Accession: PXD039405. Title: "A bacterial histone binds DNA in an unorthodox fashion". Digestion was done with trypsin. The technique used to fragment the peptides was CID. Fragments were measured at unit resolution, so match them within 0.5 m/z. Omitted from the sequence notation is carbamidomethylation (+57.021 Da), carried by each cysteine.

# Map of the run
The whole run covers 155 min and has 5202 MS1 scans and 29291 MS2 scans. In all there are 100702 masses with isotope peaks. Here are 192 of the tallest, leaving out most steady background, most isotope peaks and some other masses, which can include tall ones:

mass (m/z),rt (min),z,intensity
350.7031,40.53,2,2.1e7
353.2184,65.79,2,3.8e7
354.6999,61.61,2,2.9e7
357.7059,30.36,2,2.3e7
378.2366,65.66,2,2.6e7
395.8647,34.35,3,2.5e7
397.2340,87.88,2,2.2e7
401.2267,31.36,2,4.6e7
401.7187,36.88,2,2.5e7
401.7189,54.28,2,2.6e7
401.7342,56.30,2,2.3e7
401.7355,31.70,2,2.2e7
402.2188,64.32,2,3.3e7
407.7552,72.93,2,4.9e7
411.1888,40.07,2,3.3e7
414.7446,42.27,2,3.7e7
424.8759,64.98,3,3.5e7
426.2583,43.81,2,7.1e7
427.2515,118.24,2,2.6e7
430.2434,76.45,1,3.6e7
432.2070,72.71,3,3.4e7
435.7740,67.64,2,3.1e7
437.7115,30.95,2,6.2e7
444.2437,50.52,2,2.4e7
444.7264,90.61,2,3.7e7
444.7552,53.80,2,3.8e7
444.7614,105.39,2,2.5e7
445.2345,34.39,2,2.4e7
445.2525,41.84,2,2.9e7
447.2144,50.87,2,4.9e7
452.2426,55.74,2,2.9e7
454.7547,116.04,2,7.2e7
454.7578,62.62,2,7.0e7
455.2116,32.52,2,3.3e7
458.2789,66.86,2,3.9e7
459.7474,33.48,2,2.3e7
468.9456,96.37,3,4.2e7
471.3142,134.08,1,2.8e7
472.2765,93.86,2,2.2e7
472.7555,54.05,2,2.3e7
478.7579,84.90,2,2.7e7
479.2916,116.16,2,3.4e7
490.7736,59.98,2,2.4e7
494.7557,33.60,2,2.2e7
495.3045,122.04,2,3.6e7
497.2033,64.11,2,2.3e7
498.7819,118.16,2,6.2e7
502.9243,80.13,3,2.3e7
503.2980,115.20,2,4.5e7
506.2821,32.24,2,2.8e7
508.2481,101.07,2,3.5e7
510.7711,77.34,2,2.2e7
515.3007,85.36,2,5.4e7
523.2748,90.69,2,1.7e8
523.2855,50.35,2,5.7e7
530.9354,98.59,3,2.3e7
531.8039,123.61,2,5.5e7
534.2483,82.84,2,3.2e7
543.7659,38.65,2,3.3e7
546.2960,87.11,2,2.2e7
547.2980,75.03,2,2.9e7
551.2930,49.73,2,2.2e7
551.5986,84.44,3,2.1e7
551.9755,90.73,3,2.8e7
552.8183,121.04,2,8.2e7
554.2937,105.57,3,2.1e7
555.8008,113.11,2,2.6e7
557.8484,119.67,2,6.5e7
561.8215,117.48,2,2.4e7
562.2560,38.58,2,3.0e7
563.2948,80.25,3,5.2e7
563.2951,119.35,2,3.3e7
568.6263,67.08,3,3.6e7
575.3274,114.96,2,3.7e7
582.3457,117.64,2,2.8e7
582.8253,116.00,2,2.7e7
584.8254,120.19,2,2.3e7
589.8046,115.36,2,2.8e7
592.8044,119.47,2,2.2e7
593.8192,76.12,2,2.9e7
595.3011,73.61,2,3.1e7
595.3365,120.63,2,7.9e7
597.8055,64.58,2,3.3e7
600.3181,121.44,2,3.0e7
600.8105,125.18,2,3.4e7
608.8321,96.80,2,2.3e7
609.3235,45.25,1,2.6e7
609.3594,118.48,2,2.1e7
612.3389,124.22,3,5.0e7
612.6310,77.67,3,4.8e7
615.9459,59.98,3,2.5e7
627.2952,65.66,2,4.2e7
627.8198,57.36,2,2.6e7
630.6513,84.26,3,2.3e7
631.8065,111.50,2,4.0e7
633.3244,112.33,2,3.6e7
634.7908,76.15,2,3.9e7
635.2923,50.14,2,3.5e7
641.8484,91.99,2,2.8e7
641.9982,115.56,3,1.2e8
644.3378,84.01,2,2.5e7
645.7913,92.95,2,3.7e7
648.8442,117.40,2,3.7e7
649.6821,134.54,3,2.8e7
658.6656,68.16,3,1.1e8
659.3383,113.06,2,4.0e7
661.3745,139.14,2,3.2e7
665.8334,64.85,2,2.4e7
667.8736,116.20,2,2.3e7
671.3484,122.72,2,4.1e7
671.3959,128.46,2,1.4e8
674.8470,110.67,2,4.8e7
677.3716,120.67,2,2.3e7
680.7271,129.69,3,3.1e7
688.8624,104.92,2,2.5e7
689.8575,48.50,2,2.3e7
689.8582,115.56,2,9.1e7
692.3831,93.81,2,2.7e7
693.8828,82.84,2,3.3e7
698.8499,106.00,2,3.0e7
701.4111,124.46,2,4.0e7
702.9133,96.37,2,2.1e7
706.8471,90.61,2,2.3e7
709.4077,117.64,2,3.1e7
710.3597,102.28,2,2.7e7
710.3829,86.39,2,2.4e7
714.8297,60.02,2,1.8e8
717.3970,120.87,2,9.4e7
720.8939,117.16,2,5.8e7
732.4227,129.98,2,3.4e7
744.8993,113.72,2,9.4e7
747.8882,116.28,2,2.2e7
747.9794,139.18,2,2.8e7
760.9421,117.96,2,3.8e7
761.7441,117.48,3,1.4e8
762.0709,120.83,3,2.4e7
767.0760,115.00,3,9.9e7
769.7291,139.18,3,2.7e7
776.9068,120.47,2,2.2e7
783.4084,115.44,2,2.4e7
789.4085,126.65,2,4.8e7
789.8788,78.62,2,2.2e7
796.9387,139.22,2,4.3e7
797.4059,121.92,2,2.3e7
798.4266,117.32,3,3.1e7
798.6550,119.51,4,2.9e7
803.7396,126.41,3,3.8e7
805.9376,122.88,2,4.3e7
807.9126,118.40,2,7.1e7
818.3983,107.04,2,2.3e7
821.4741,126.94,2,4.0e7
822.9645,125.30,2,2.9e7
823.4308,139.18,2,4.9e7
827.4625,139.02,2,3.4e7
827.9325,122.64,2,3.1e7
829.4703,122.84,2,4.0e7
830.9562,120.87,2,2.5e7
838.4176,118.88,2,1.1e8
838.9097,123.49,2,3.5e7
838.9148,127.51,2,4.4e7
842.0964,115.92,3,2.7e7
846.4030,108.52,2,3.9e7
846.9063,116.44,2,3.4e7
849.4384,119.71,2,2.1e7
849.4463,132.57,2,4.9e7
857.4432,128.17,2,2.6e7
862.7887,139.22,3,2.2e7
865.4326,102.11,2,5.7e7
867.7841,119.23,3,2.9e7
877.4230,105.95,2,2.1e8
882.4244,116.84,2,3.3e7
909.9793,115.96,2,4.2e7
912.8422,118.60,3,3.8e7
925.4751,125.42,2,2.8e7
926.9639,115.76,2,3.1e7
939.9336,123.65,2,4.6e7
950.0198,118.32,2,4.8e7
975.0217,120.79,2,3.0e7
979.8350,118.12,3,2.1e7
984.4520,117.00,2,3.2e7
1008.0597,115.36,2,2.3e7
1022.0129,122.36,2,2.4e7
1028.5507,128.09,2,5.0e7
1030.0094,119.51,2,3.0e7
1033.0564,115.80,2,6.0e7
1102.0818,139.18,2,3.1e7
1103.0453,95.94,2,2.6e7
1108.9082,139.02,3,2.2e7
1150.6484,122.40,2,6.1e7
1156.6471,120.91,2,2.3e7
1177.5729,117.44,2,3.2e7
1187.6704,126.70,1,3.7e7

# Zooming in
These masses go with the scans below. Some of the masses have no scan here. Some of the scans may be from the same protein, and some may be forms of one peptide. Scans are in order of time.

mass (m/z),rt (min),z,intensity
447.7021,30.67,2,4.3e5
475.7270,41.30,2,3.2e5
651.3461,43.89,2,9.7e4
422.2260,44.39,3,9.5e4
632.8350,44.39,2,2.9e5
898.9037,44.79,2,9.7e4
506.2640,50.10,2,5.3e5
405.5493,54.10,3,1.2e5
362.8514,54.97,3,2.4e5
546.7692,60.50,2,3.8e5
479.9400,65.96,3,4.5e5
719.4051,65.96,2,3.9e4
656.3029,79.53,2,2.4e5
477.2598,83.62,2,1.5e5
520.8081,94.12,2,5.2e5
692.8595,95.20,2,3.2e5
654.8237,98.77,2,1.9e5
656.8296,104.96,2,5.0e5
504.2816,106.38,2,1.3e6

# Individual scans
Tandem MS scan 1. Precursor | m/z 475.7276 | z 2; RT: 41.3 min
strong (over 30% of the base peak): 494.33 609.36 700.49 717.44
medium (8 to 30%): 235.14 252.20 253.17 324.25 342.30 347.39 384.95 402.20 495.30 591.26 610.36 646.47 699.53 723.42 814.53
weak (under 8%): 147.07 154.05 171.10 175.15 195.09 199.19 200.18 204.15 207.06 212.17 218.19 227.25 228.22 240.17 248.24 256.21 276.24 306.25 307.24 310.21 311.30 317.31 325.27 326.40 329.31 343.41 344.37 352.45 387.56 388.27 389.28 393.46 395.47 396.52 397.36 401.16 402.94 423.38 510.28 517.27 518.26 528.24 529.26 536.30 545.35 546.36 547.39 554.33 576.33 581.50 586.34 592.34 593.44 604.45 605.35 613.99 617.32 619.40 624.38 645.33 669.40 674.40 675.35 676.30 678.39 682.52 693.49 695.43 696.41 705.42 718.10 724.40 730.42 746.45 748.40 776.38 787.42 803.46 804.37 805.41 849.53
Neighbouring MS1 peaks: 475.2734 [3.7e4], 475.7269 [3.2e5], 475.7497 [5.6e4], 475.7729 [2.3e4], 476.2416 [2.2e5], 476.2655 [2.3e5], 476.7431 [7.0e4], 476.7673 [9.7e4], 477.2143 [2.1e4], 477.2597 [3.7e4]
Best candidate: FGHDAFTR (99%)
From: Chaperone protein DnaJ (dnaJ, Q6MNG0)
Annotated peaks: y5 609.36, y4 494.33, y5 M+1 610.36, b3-H2O 324.25, b3 342.30, y7²⁺ 402.20, y4 M+1 495.30, y5-H2O 591.26, y6 746.45, b6 675.35, y1 175.15, b5 528.24, y2 276.24, y7 803.46, y3 423.38, b5-H2O 510.28, b7 776.38, b5 M+1 529.26, b6 M+1 676.30

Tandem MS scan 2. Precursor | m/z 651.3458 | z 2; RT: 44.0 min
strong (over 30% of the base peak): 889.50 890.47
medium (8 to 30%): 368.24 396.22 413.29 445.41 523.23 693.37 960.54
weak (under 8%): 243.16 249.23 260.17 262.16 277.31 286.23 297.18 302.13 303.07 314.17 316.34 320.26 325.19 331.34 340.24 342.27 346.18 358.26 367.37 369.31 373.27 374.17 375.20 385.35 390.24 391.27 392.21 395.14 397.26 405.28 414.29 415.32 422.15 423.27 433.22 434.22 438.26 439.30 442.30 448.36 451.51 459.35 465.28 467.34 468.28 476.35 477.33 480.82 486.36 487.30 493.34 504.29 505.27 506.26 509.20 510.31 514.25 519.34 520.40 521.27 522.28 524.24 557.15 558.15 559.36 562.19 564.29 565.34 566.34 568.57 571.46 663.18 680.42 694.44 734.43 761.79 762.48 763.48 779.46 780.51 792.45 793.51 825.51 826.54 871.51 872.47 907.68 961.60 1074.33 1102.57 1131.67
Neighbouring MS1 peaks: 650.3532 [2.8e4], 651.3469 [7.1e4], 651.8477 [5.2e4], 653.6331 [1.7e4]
Best candidate: VAGNAPVAVQM[+15.9949]TK (99%)
From: 3-hxdroxyacyl-CoA dehydrogenase (Bd2691, Q6MJS7)
Annotated peaks: y8 889.50, y8 M+1 890.47, y6 693.37, y4 523.23, b5-NH3 396.22, b5 413.29, y8²⁺ 445.41, y9 960.54, a4 314.17, y11²⁺ 566.34, y9²⁺ 480.82, b9 779.46, b6-NH3 493.34, y4-NH3 506.26, b9-NH3 762.48, y6 M+1 694.44, y4-H2O 505.27, b4-NH3 325.19, y9 M+1 961.60, y4 M+1 524.24, b8 680.42, b5-NH3 M+1 397.26, y11 1131.67, b4 342.27, b6 510.31, b5 M+1 414.29, b9-NH3 M+1 763.48, b9 M+1 780.51

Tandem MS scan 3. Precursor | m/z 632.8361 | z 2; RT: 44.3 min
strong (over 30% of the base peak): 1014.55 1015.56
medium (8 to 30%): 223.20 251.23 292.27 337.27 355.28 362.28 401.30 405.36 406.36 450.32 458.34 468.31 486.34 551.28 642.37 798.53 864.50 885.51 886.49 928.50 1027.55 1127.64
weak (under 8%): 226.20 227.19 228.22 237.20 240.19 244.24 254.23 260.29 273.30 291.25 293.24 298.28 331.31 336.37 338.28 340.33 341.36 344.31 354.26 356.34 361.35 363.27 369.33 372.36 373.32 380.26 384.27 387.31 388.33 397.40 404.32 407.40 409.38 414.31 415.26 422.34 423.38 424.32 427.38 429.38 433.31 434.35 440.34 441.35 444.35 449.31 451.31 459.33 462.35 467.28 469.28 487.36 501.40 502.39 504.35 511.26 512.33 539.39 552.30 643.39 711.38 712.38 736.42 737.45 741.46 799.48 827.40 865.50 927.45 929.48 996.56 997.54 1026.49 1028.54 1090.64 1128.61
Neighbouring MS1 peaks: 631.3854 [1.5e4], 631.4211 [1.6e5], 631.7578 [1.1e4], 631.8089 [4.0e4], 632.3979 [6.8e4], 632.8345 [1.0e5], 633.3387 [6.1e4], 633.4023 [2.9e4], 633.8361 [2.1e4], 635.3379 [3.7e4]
Best candidate: HIESGVIQPER (99%)
From: Putative dehydrogenase (Bd3160, Q6MIJ6)
Annotated peaks: y9 1014.55, y9 M+1 1015.56, y8 885.51, y10 1127.64, b2 251.23, b3-H2O or y6-H2O²⁺ 362.28, y7 798.53, y5 642.37, a2 223.20, y3 401.30, b8 864.50, y8 M+1 886.49, y10 M+1 1128.61, b7 736.42, y9-H2O 996.56, y6 741.46, y3-NH3 384.27, y7 M+1 799.48, b8 M+1 865.50, y4-H2O 511.26, b7 M+1 737.45, b4 467.28, b4-H2O 449.31, y5 M+1 643.39, b3 380.26, b10 1090.64

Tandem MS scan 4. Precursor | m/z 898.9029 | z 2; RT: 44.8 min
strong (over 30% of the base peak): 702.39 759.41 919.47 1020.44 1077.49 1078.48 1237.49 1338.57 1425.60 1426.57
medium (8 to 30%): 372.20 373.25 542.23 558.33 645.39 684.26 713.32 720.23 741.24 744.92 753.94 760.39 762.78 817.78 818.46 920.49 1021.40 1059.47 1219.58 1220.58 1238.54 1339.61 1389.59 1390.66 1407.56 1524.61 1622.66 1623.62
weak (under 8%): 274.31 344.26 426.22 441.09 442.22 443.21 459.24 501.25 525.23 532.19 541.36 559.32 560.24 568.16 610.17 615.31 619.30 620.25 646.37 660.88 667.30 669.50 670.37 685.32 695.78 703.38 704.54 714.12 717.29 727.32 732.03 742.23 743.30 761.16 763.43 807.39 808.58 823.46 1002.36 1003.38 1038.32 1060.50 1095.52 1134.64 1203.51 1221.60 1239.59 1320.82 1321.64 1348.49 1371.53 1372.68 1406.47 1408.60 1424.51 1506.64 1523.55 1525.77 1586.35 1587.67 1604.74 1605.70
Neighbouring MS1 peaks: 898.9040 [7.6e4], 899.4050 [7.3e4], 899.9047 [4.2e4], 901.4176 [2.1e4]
Best candidate: GSQVSTCGTCGGSGQVVR (99%)
From: Chaperone protein DnaJ (dnaJ, Q6MNG0)
Annotated peaks: y11 1077.49, y14 1425.60, y12 1237.49, y8 759.41, y9 919.47, y13 1338.57, y11 M+1 1078.48, y14 M+1 1426.57, y10 1020.44, y7 702.39, y12 M+1 1238.54, y5 558.33, y13 M+1 1339.61, y9 M+1 920.49, b17 M+1 1623.62, y6 645.39, y8 M+1 760.39, b17 1622.66, y11-H2O 1059.47, b15-NH3 or y14-H2O 1407.56, y15-H2O²⁺ 753.94, y15 1524.61, y15²⁺ 762.78, y3 373.25, b4 372.20, b6-H2O 542.23, b7 720.23, y14²⁺ 713.32, y12-NH3 1220.58, y12-H2O 1219.58, b10 1038.32, y12-NH3 M+1 1221.60, y5 M+1 559.32, b17-NH3 1605.70, b16 1523.55, b15 1424.51, b5-NH3 442.22, y4 501.25, b6 560.24, y12²⁺ 619.30, b5 459.24, b15-H2O 1406.47, y5-NH3 541.36, b17-H2O 1604.74, a4 344.26, y15 M+1 1525.77, y13-NH3 1321.64, y2 274.31, b11 1095.52, a6 532.19, b5-H2O 441.09, y6 M+1 646.37

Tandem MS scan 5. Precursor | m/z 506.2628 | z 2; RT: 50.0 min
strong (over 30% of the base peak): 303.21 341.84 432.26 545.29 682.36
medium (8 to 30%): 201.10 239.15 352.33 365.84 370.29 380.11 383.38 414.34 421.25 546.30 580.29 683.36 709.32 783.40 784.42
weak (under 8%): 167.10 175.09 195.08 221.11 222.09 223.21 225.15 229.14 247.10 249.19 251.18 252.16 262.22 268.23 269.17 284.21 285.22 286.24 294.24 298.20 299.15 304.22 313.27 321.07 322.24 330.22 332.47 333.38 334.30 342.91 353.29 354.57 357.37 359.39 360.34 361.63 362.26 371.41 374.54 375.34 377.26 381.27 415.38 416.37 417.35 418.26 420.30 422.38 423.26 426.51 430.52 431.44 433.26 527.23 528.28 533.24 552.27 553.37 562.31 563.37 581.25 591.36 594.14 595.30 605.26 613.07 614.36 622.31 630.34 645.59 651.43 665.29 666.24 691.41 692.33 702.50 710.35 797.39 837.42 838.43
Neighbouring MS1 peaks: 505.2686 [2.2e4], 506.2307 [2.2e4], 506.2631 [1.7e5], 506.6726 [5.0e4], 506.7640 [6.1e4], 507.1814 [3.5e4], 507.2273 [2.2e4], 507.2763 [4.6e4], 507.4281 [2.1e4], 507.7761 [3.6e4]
Best candidate: DLTHLEQR (99%)
From: GDP-mannose pyrophosphatase (nudF, Q6MIH8)
Annotated peaks: y4 545.29, y5²⁺ 341.84, y5 682.36, y2 303.21, y3 432.26, y6 783.40, b6 709.32, y4 M+1 546.30, a2 201.10, y5 M+1 683.36, b5 580.29, y6-H2O²⁺ 383.38, y6 M+1 784.42, b6 M+1 710.35, y1 175.09, b2 229.14, b5 M+1 581.25, y3 M+1 433.26, b7 837.42, b6-H2O 691.41, b3 330.22, y4-NH3 528.28, b7 M+1 838.43, y5-NH3 665.29, b5-H2O 562.31

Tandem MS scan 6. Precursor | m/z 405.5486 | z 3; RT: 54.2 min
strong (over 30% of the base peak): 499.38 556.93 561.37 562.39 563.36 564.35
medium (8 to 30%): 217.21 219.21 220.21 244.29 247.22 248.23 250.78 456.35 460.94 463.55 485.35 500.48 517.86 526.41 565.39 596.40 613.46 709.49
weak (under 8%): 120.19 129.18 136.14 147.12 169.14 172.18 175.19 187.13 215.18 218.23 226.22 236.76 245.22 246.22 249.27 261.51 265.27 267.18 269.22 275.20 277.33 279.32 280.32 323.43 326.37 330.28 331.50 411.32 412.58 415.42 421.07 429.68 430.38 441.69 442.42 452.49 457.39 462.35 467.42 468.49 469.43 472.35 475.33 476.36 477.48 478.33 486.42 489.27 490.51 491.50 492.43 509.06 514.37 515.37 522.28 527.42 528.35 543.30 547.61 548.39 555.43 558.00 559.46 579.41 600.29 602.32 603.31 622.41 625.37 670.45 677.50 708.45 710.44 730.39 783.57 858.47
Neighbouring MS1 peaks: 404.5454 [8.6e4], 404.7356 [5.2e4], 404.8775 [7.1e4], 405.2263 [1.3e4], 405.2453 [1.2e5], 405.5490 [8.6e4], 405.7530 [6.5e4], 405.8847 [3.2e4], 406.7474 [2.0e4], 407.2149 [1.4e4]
Best candidate: YMHGIQQIPK (99%)
From: 3-hxdroxyacyl-CoA dehydrogenase (Bd2691, Q6MJS7)
Annotated peaks: y4 485.35, y6-NH3 709.49, y2 244.29, y8²⁺ 460.94, y5-NH3 596.40, y5 613.46, b5 602.32, y1 147.12, b7 858.47, y6-NH3 M+1 710.44, b4 489.27, b6 730.39, b5 M+1 603.31, y7 783.57

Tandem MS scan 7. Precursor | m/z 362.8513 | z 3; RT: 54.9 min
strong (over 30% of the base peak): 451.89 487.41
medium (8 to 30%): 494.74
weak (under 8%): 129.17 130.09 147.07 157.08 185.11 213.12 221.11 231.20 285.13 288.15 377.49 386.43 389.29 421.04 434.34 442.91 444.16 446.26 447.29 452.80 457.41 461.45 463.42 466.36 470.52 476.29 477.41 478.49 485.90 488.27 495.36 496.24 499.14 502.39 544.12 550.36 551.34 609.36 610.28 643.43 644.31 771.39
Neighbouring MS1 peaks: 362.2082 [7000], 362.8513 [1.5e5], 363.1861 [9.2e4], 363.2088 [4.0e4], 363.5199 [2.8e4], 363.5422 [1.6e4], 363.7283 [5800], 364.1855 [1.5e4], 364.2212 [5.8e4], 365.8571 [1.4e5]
Best candidate: LAMQFHPDK (95%)
From: Chaperone protein DnaJ (dnaJ, Q6MNG0)
Annotated peaks: y7²⁺ 451.89, y8²⁺ 487.41, b2 185.11, a2 157.08, y5 643.43, y6²⁺ 386.43, y1 147.07, y1-NH3 130.09, y5 M+1 644.31

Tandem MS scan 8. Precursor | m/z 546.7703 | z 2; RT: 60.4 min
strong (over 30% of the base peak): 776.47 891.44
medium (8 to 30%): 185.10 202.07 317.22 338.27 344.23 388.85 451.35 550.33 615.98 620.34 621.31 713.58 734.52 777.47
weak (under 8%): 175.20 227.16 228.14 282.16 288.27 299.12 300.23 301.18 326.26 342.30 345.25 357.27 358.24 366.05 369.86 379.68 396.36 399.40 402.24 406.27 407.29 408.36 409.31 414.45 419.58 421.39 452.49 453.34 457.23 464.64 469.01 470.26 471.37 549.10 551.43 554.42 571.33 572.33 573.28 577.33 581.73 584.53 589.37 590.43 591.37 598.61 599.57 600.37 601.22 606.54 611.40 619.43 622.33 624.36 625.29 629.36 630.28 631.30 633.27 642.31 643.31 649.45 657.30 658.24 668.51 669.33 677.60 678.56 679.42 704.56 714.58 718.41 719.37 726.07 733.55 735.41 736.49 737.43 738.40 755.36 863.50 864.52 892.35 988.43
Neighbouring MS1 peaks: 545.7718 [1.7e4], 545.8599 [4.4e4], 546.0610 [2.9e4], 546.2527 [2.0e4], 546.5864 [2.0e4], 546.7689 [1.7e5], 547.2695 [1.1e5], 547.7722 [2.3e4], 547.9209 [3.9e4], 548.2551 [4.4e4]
Best candidate: NSDPEVIYR (99%)
From: Putative dehydrogenase (Bd3160, Q6MIJ6)
Annotated peaks: y6 776.47, y7 891.44, y6²⁺ 388.85, b2 202.07, y6 M+1 777.47, y2 338.27, y3 451.35, b3 317.22, y4 550.33, b2-NH3 185.10, b7 755.36, b6 642.31, y5 679.42, b3-H2O 299.12, y7 M+1 892.35, y3 M+1 452.49, b6-NH3 625.29, b6-H2O 624.36, b7-NH3 738.40, y1 175.20, y4 M+1 551.43, b6 M+1 643.31

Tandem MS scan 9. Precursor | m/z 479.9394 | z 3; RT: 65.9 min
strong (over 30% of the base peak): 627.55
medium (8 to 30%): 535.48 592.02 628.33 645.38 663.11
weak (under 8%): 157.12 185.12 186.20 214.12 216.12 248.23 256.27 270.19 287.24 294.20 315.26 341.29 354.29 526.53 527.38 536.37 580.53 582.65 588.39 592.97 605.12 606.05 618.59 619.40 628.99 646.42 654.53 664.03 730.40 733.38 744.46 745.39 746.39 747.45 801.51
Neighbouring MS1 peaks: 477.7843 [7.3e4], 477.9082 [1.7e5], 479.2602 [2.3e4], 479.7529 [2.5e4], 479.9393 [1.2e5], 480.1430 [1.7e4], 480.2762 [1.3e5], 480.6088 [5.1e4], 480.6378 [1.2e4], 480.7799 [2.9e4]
Best candidate: LAAIQGHTGIITDK (99%)
From: Putative dehydrogenase (Bd3160, Q6MIJ6)
Annotated peaks: y12²⁺ 627.55, y13²⁺ 663.11, y11²⁺ 592.02, y10²⁺ 535.48, b2 185.12, a2 157.12, b3 256.27

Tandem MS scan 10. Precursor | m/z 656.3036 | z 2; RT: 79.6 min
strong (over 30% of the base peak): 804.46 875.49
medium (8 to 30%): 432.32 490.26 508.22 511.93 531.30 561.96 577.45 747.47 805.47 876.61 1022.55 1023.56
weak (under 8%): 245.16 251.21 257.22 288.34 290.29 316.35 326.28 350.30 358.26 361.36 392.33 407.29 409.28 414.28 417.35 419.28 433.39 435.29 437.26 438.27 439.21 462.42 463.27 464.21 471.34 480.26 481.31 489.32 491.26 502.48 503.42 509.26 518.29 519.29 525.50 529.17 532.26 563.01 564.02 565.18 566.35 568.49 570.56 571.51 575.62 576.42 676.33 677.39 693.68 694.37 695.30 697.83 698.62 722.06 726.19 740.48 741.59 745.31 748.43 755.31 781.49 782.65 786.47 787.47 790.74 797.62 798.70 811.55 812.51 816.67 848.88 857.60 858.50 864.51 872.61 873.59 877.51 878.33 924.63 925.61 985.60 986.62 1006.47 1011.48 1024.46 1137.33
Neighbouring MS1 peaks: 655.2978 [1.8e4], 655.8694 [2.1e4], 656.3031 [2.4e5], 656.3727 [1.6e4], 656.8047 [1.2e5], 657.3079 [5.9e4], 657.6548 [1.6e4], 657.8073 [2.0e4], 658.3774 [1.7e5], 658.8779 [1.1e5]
Best candidate: TGMFAGESNELR (99%)
From: 3-hxdroxyacyl-CoA dehydrogenase (Bd2691, Q6MJS7)
Annotated peaks: y7 804.46, y8 875.49, y8 M+1 876.61, y7 M+1 805.47, y9 1022.55, y6 747.47, b5 508.22, y10²⁺ 577.45, b5-H2O 490.26, y9²⁺ 511.93, y4 531.30, y9 M+1 1023.56, y2 288.34, b3 290.29, b7-H2O 676.33, b4 437.26, a5 480.26, a4 409.28, b7 694.37, y6 M+1 748.43, y3 417.35, y7-NH3 787.47, b5 M+1 509.26, y7-H2O 786.47, b10 1024.46, b4-H2O 419.28, b7-H2O M+1 677.39, b8 781.49, b5-H2O M+1 491.26, b7 M+1 695.30, b4 M+1 438.27, y4 M+1 532.26

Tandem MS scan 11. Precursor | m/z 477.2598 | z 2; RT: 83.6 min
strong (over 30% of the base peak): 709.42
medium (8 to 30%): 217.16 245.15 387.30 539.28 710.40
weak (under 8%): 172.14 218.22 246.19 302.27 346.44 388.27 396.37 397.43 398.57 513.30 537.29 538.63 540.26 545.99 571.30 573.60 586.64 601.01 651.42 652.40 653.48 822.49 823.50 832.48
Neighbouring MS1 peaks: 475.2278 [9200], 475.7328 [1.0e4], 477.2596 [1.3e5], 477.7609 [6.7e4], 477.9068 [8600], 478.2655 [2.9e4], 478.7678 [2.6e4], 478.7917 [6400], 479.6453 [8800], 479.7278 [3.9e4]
Best candidate: MIGLGAYTK (99%)
From: Putative dehydrogenase (Bd3160, Q6MIJ6)
Annotated peaks: y7 709.42, a2 217.16, y7 M+1 710.40, y5 539.28, b2 245.15, a4 387.30, y8 822.49, b3 302.27, y6 652.40, y5 M+1 540.26, y8 M+1 823.50, y6 M+1 653.48

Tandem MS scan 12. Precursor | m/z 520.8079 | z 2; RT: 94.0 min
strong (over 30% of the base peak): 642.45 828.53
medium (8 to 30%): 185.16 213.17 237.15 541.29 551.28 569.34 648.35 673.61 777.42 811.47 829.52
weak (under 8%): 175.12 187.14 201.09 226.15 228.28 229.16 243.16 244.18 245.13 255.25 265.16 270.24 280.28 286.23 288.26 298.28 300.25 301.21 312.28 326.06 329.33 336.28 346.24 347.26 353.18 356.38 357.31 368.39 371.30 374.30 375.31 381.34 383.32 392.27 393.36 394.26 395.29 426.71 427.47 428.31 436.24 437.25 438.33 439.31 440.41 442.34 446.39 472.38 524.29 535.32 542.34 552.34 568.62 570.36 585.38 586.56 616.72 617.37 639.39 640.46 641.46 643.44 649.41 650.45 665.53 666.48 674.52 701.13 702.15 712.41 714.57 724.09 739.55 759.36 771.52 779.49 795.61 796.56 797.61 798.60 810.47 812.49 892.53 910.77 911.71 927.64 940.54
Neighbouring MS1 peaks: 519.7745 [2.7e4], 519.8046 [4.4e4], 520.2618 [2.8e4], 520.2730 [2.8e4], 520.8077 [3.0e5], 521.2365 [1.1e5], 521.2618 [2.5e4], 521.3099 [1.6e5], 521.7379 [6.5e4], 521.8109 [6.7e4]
Best candidate: LVGEGLPSLR (99%)
From: Chaperone protein DnaJ (dnaJ, Q6MNG0)
Annotated peaks: y8 828.53, y6 642.45, b6 569.34, y8 M+1 829.52, b2 213.17, a2 185.16, b7-H2O 648.35, b6-H2O 551.28, y8-NH3 811.47, a6 541.29, y6 M+1 643.44, a4 371.30, y8-H2O 810.47, y5 585.38, b5-H2O 438.33, y7 771.52, y3-H2O 357.31, y8-NH3 M+1 812.49, y1 175.12, b6 M+1 570.36, b7-H2O M+1 649.41, b4-H2O 381.34, y3 375.31, b6-H2O M+1 552.34, y9 927.64, b5-H2O M+1 439.31, y5 M+1 586.56

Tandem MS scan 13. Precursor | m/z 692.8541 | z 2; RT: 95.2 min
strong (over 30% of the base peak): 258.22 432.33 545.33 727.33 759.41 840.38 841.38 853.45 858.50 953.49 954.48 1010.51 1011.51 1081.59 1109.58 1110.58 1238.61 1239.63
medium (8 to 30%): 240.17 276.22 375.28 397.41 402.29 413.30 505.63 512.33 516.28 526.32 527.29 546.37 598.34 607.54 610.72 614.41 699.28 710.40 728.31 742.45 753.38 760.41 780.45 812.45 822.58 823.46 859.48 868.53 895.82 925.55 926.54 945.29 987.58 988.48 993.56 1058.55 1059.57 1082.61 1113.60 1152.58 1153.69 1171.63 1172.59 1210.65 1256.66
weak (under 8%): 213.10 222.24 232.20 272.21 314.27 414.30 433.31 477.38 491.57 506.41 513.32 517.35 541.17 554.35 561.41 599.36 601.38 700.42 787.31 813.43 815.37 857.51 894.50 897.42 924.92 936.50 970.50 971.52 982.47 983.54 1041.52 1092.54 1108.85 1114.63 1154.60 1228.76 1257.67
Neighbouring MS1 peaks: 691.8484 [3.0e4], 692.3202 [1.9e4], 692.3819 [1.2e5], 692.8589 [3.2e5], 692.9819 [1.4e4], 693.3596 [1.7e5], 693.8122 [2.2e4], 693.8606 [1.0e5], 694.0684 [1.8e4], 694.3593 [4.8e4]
Best candidate: RDYYEILGVEK (90%)
From: Chaperone protein DnaJ (dnaJ, Q6MNG0)
Annotated peaks: b8 1010.51, b9 1109.58, b7 953.49, b6 840.38, b10 1238.61, b5 727.33, b9 M+1 1110.58, b10 M+1 1239.63, y4 432.33, b8 M+1 1011.51, b6 M+1 841.38, y5 545.33, b7 M+1 954.48, b5 M+1 728.31, y2 276.22, b4 598.34, a6 812.45, y9 1113.60, y5 M+1 546.37, y3 375.28, b8-NH3 993.56, a5 699.28, b6-NH3 823.46, y10-H2O or a10 1210.65, y4 M+1 433.31, b9-NH3 1092.54, a8 982.47, b7-NH3 936.50, b2 272.21, b4 M+1 599.36, y10 1228.76, y9 M+1 1114.63

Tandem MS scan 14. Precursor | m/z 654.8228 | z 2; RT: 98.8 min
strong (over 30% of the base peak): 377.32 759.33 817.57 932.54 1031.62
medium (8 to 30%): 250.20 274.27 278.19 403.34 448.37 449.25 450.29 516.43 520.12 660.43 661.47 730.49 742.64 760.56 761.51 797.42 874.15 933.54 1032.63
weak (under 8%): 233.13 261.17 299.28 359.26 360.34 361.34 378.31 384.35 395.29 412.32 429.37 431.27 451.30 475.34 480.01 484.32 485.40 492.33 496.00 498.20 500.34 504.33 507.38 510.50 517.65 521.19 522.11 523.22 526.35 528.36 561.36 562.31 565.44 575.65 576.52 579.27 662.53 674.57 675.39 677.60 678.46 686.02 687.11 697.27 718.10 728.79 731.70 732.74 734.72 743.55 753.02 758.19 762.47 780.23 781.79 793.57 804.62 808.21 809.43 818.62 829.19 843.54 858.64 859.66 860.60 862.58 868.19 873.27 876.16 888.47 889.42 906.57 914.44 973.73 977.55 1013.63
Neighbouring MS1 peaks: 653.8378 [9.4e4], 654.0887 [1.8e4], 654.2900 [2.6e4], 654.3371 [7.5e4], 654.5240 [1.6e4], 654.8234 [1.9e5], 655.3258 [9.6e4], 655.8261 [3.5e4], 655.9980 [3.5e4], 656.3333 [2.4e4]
Best candidate: NYVDSVDIEVR (99%)
From: Macrolide export ATP-binding/permease protein MacB (macB, Q6MPX9)
Annotated peaks: y8 932.54, y9 1031.62, y7 817.57, b3 377.32, y4 516.43, y6 730.49, b6-H2O 660.43, a2 250.20, b2 278.19, y8 M+1 933.54, y9 M+1 1032.63, y3 403.34, y2 274.27, y9-H2O 1013.63, b8 906.57, b3-H2O 359.26, b2-NH3 261.17, b5-H2O 561.36, b8-H2O 888.47, y7 M+1 818.62, b6 678.46, b3 M+1 378.31, b4 492.33, b5 579.27, b4-NH3 475.34

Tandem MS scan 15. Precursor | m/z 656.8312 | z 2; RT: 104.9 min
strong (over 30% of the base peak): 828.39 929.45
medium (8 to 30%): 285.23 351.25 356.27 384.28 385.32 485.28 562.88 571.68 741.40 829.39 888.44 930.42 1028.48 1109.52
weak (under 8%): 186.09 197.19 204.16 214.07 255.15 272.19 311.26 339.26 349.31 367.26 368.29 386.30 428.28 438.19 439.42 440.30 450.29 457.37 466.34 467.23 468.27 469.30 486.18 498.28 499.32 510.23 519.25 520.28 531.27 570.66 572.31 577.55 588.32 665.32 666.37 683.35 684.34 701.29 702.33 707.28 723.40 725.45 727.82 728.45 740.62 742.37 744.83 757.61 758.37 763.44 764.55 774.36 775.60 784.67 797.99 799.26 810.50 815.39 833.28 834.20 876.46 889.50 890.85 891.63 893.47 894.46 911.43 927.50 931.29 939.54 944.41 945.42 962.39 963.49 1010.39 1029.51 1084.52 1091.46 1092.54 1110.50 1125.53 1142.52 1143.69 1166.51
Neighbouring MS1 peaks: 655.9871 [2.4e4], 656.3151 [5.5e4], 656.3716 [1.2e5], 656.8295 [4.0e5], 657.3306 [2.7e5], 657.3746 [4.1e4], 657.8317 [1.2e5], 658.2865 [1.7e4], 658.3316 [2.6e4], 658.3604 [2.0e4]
Best candidate: GLNVTSEGGFFGK (99%)
From: Chaperone protein DnaJ (dnaJ, Q6MNG0)
Annotated peaks: y9 929.45, y8 828.39, y9 M+1 930.42, y7 741.40, y10 1028.48, y8 M+1 829.39, b4 384.28, b5 485.28, b3 285.23, y11-H2O²⁺ 562.88, b11 1109.52, y11²⁺ 571.68, y3 351.25, a4 356.27, b5-NH3 468.27, b7 701.29, b6 572.31, b10 962.39, y11 1142.52, y4 498.28, b7-H2O 683.35, y7 M+1 742.37, y9-H2O 911.43, b11 M+1 1110.50, b9 815.39, b5-H2O 467.23, y2 204.16, b11-NH3 1092.54, b8 758.37, b12 1166.51, y10 M+1 1029.51, y7-H2O 723.40, b10-NH3 945.42, a5 457.37, y11 M+1 1143.69, b5 M+1 486.18, b7 M+1 702.33, b10 M+1 963.49, b5-NH3 M+1 469.30, y4 M+1 499.32

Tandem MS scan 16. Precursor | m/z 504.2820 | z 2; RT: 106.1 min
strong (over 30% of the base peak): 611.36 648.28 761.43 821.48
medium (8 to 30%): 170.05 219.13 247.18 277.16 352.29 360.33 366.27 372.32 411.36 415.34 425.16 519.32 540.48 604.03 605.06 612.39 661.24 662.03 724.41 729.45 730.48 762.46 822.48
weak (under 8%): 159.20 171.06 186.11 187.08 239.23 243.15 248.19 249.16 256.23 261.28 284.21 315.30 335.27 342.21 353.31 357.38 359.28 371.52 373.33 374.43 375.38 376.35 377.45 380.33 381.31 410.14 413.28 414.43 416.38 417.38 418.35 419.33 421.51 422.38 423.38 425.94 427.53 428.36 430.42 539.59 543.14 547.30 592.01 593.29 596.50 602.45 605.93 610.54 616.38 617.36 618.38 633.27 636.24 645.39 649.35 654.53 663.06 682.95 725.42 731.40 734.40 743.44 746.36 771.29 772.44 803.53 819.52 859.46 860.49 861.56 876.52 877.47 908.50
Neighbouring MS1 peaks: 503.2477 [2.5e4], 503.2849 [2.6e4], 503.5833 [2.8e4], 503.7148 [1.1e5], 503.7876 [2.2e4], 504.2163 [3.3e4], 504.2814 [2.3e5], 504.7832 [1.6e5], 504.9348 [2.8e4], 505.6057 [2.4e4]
Best candidate: VFLEFPAGK (98%)
From: GDP-mannose pyrophosphatase (nudF, Q6MIH8)
Annotated peaks: y7 761.43, y6 648.28, b2 247.18, a2 219.13, y5 519.32, y7 M+1 762.46, y4 372.32, b3 360.33, y8 908.50, y6 M+1 649.35, y4 M+1 373.33, y7-H2O 743.44, y2-H2O 186.11, b3-H2O 342.21

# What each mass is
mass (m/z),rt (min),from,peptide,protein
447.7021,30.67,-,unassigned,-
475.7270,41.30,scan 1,FGHDAFTR,dnaJ
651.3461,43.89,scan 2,VAGNAPVAVQM[+15.9949]TK,3-hxdroxyacyl-CoA dehydrogenase (Q6MJS7)
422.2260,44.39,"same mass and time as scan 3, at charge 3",HIESGVIQPER,Putative dehydrogenase (Q6MIJ6)
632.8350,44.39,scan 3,HIESGVIQPER,Putative dehydrogenase (Q6MIJ6)
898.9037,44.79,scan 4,GSQVSTCGTCGGSGQVVR,dnaJ
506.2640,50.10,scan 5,DLTHLEQR,nudF
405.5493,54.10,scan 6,YMHGIQQIPK,3-hxdroxyacyl-CoA dehydrogenase (Q6MJS7)
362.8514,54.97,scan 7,LAMQFHPDK,dnaJ
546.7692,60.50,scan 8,NSDPEVIYR,Putative dehydrogenase (Q6MIJ6)
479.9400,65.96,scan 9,LAAIQGHTGIITDK,Putative dehydrogenase (Q6MIJ6)
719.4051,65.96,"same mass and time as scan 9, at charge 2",LAAIQGHTGIITDK,Putative dehydrogenase (Q6MIJ6)
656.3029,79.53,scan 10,TGMFAGESNELR,3-hxdroxyacyl-CoA dehydrogenase (Q6MJS7)
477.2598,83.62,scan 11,MIGLGAYTK,Putative dehydrogenase (Q6MIJ6)
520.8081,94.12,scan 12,LVGEGLPSLR,dnaJ
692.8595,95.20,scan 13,RDYYEILGVEK,dnaJ
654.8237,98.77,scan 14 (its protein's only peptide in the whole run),NYVDSVDIEVR,macB (rests on one peptide)
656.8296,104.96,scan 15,GLNVTSEGGFFGK,dnaJ
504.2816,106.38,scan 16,VFLEFPAGK,nudF

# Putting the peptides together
- Scans 1, 4, 7, 12, 13 and 15: 6 peptides of Chaperone protein DnaJ (dnaJ, Q6MNG0). These scans cover residues 5-15, 29-37, 70-77, 163-180, 313-322 and 357-369 of its 371 residues.
- Scans 2, 6 and 10: 3 peptides of 3-hxdroxyacyl-CoA dehydrogenase (Bd2691, Q6MJS7). These scans cover residues 79-90, 93-102 and 210-222 of its 271 residues.
- Scans 3, 8, 9 and 11: 4 peptides of Putative dehydrogenase (Bd3160, Q6MIJ6). These scans cover residues 109-119, 414-422, 438-446 and 681-694 of its 709 residues.
- Scans 5 and 16: 2 peptides of GDP-mannose pyrophosphatase (nudF, Q6MIH8). These scans cover residues 70-78 and 128-135 of its 182 residues.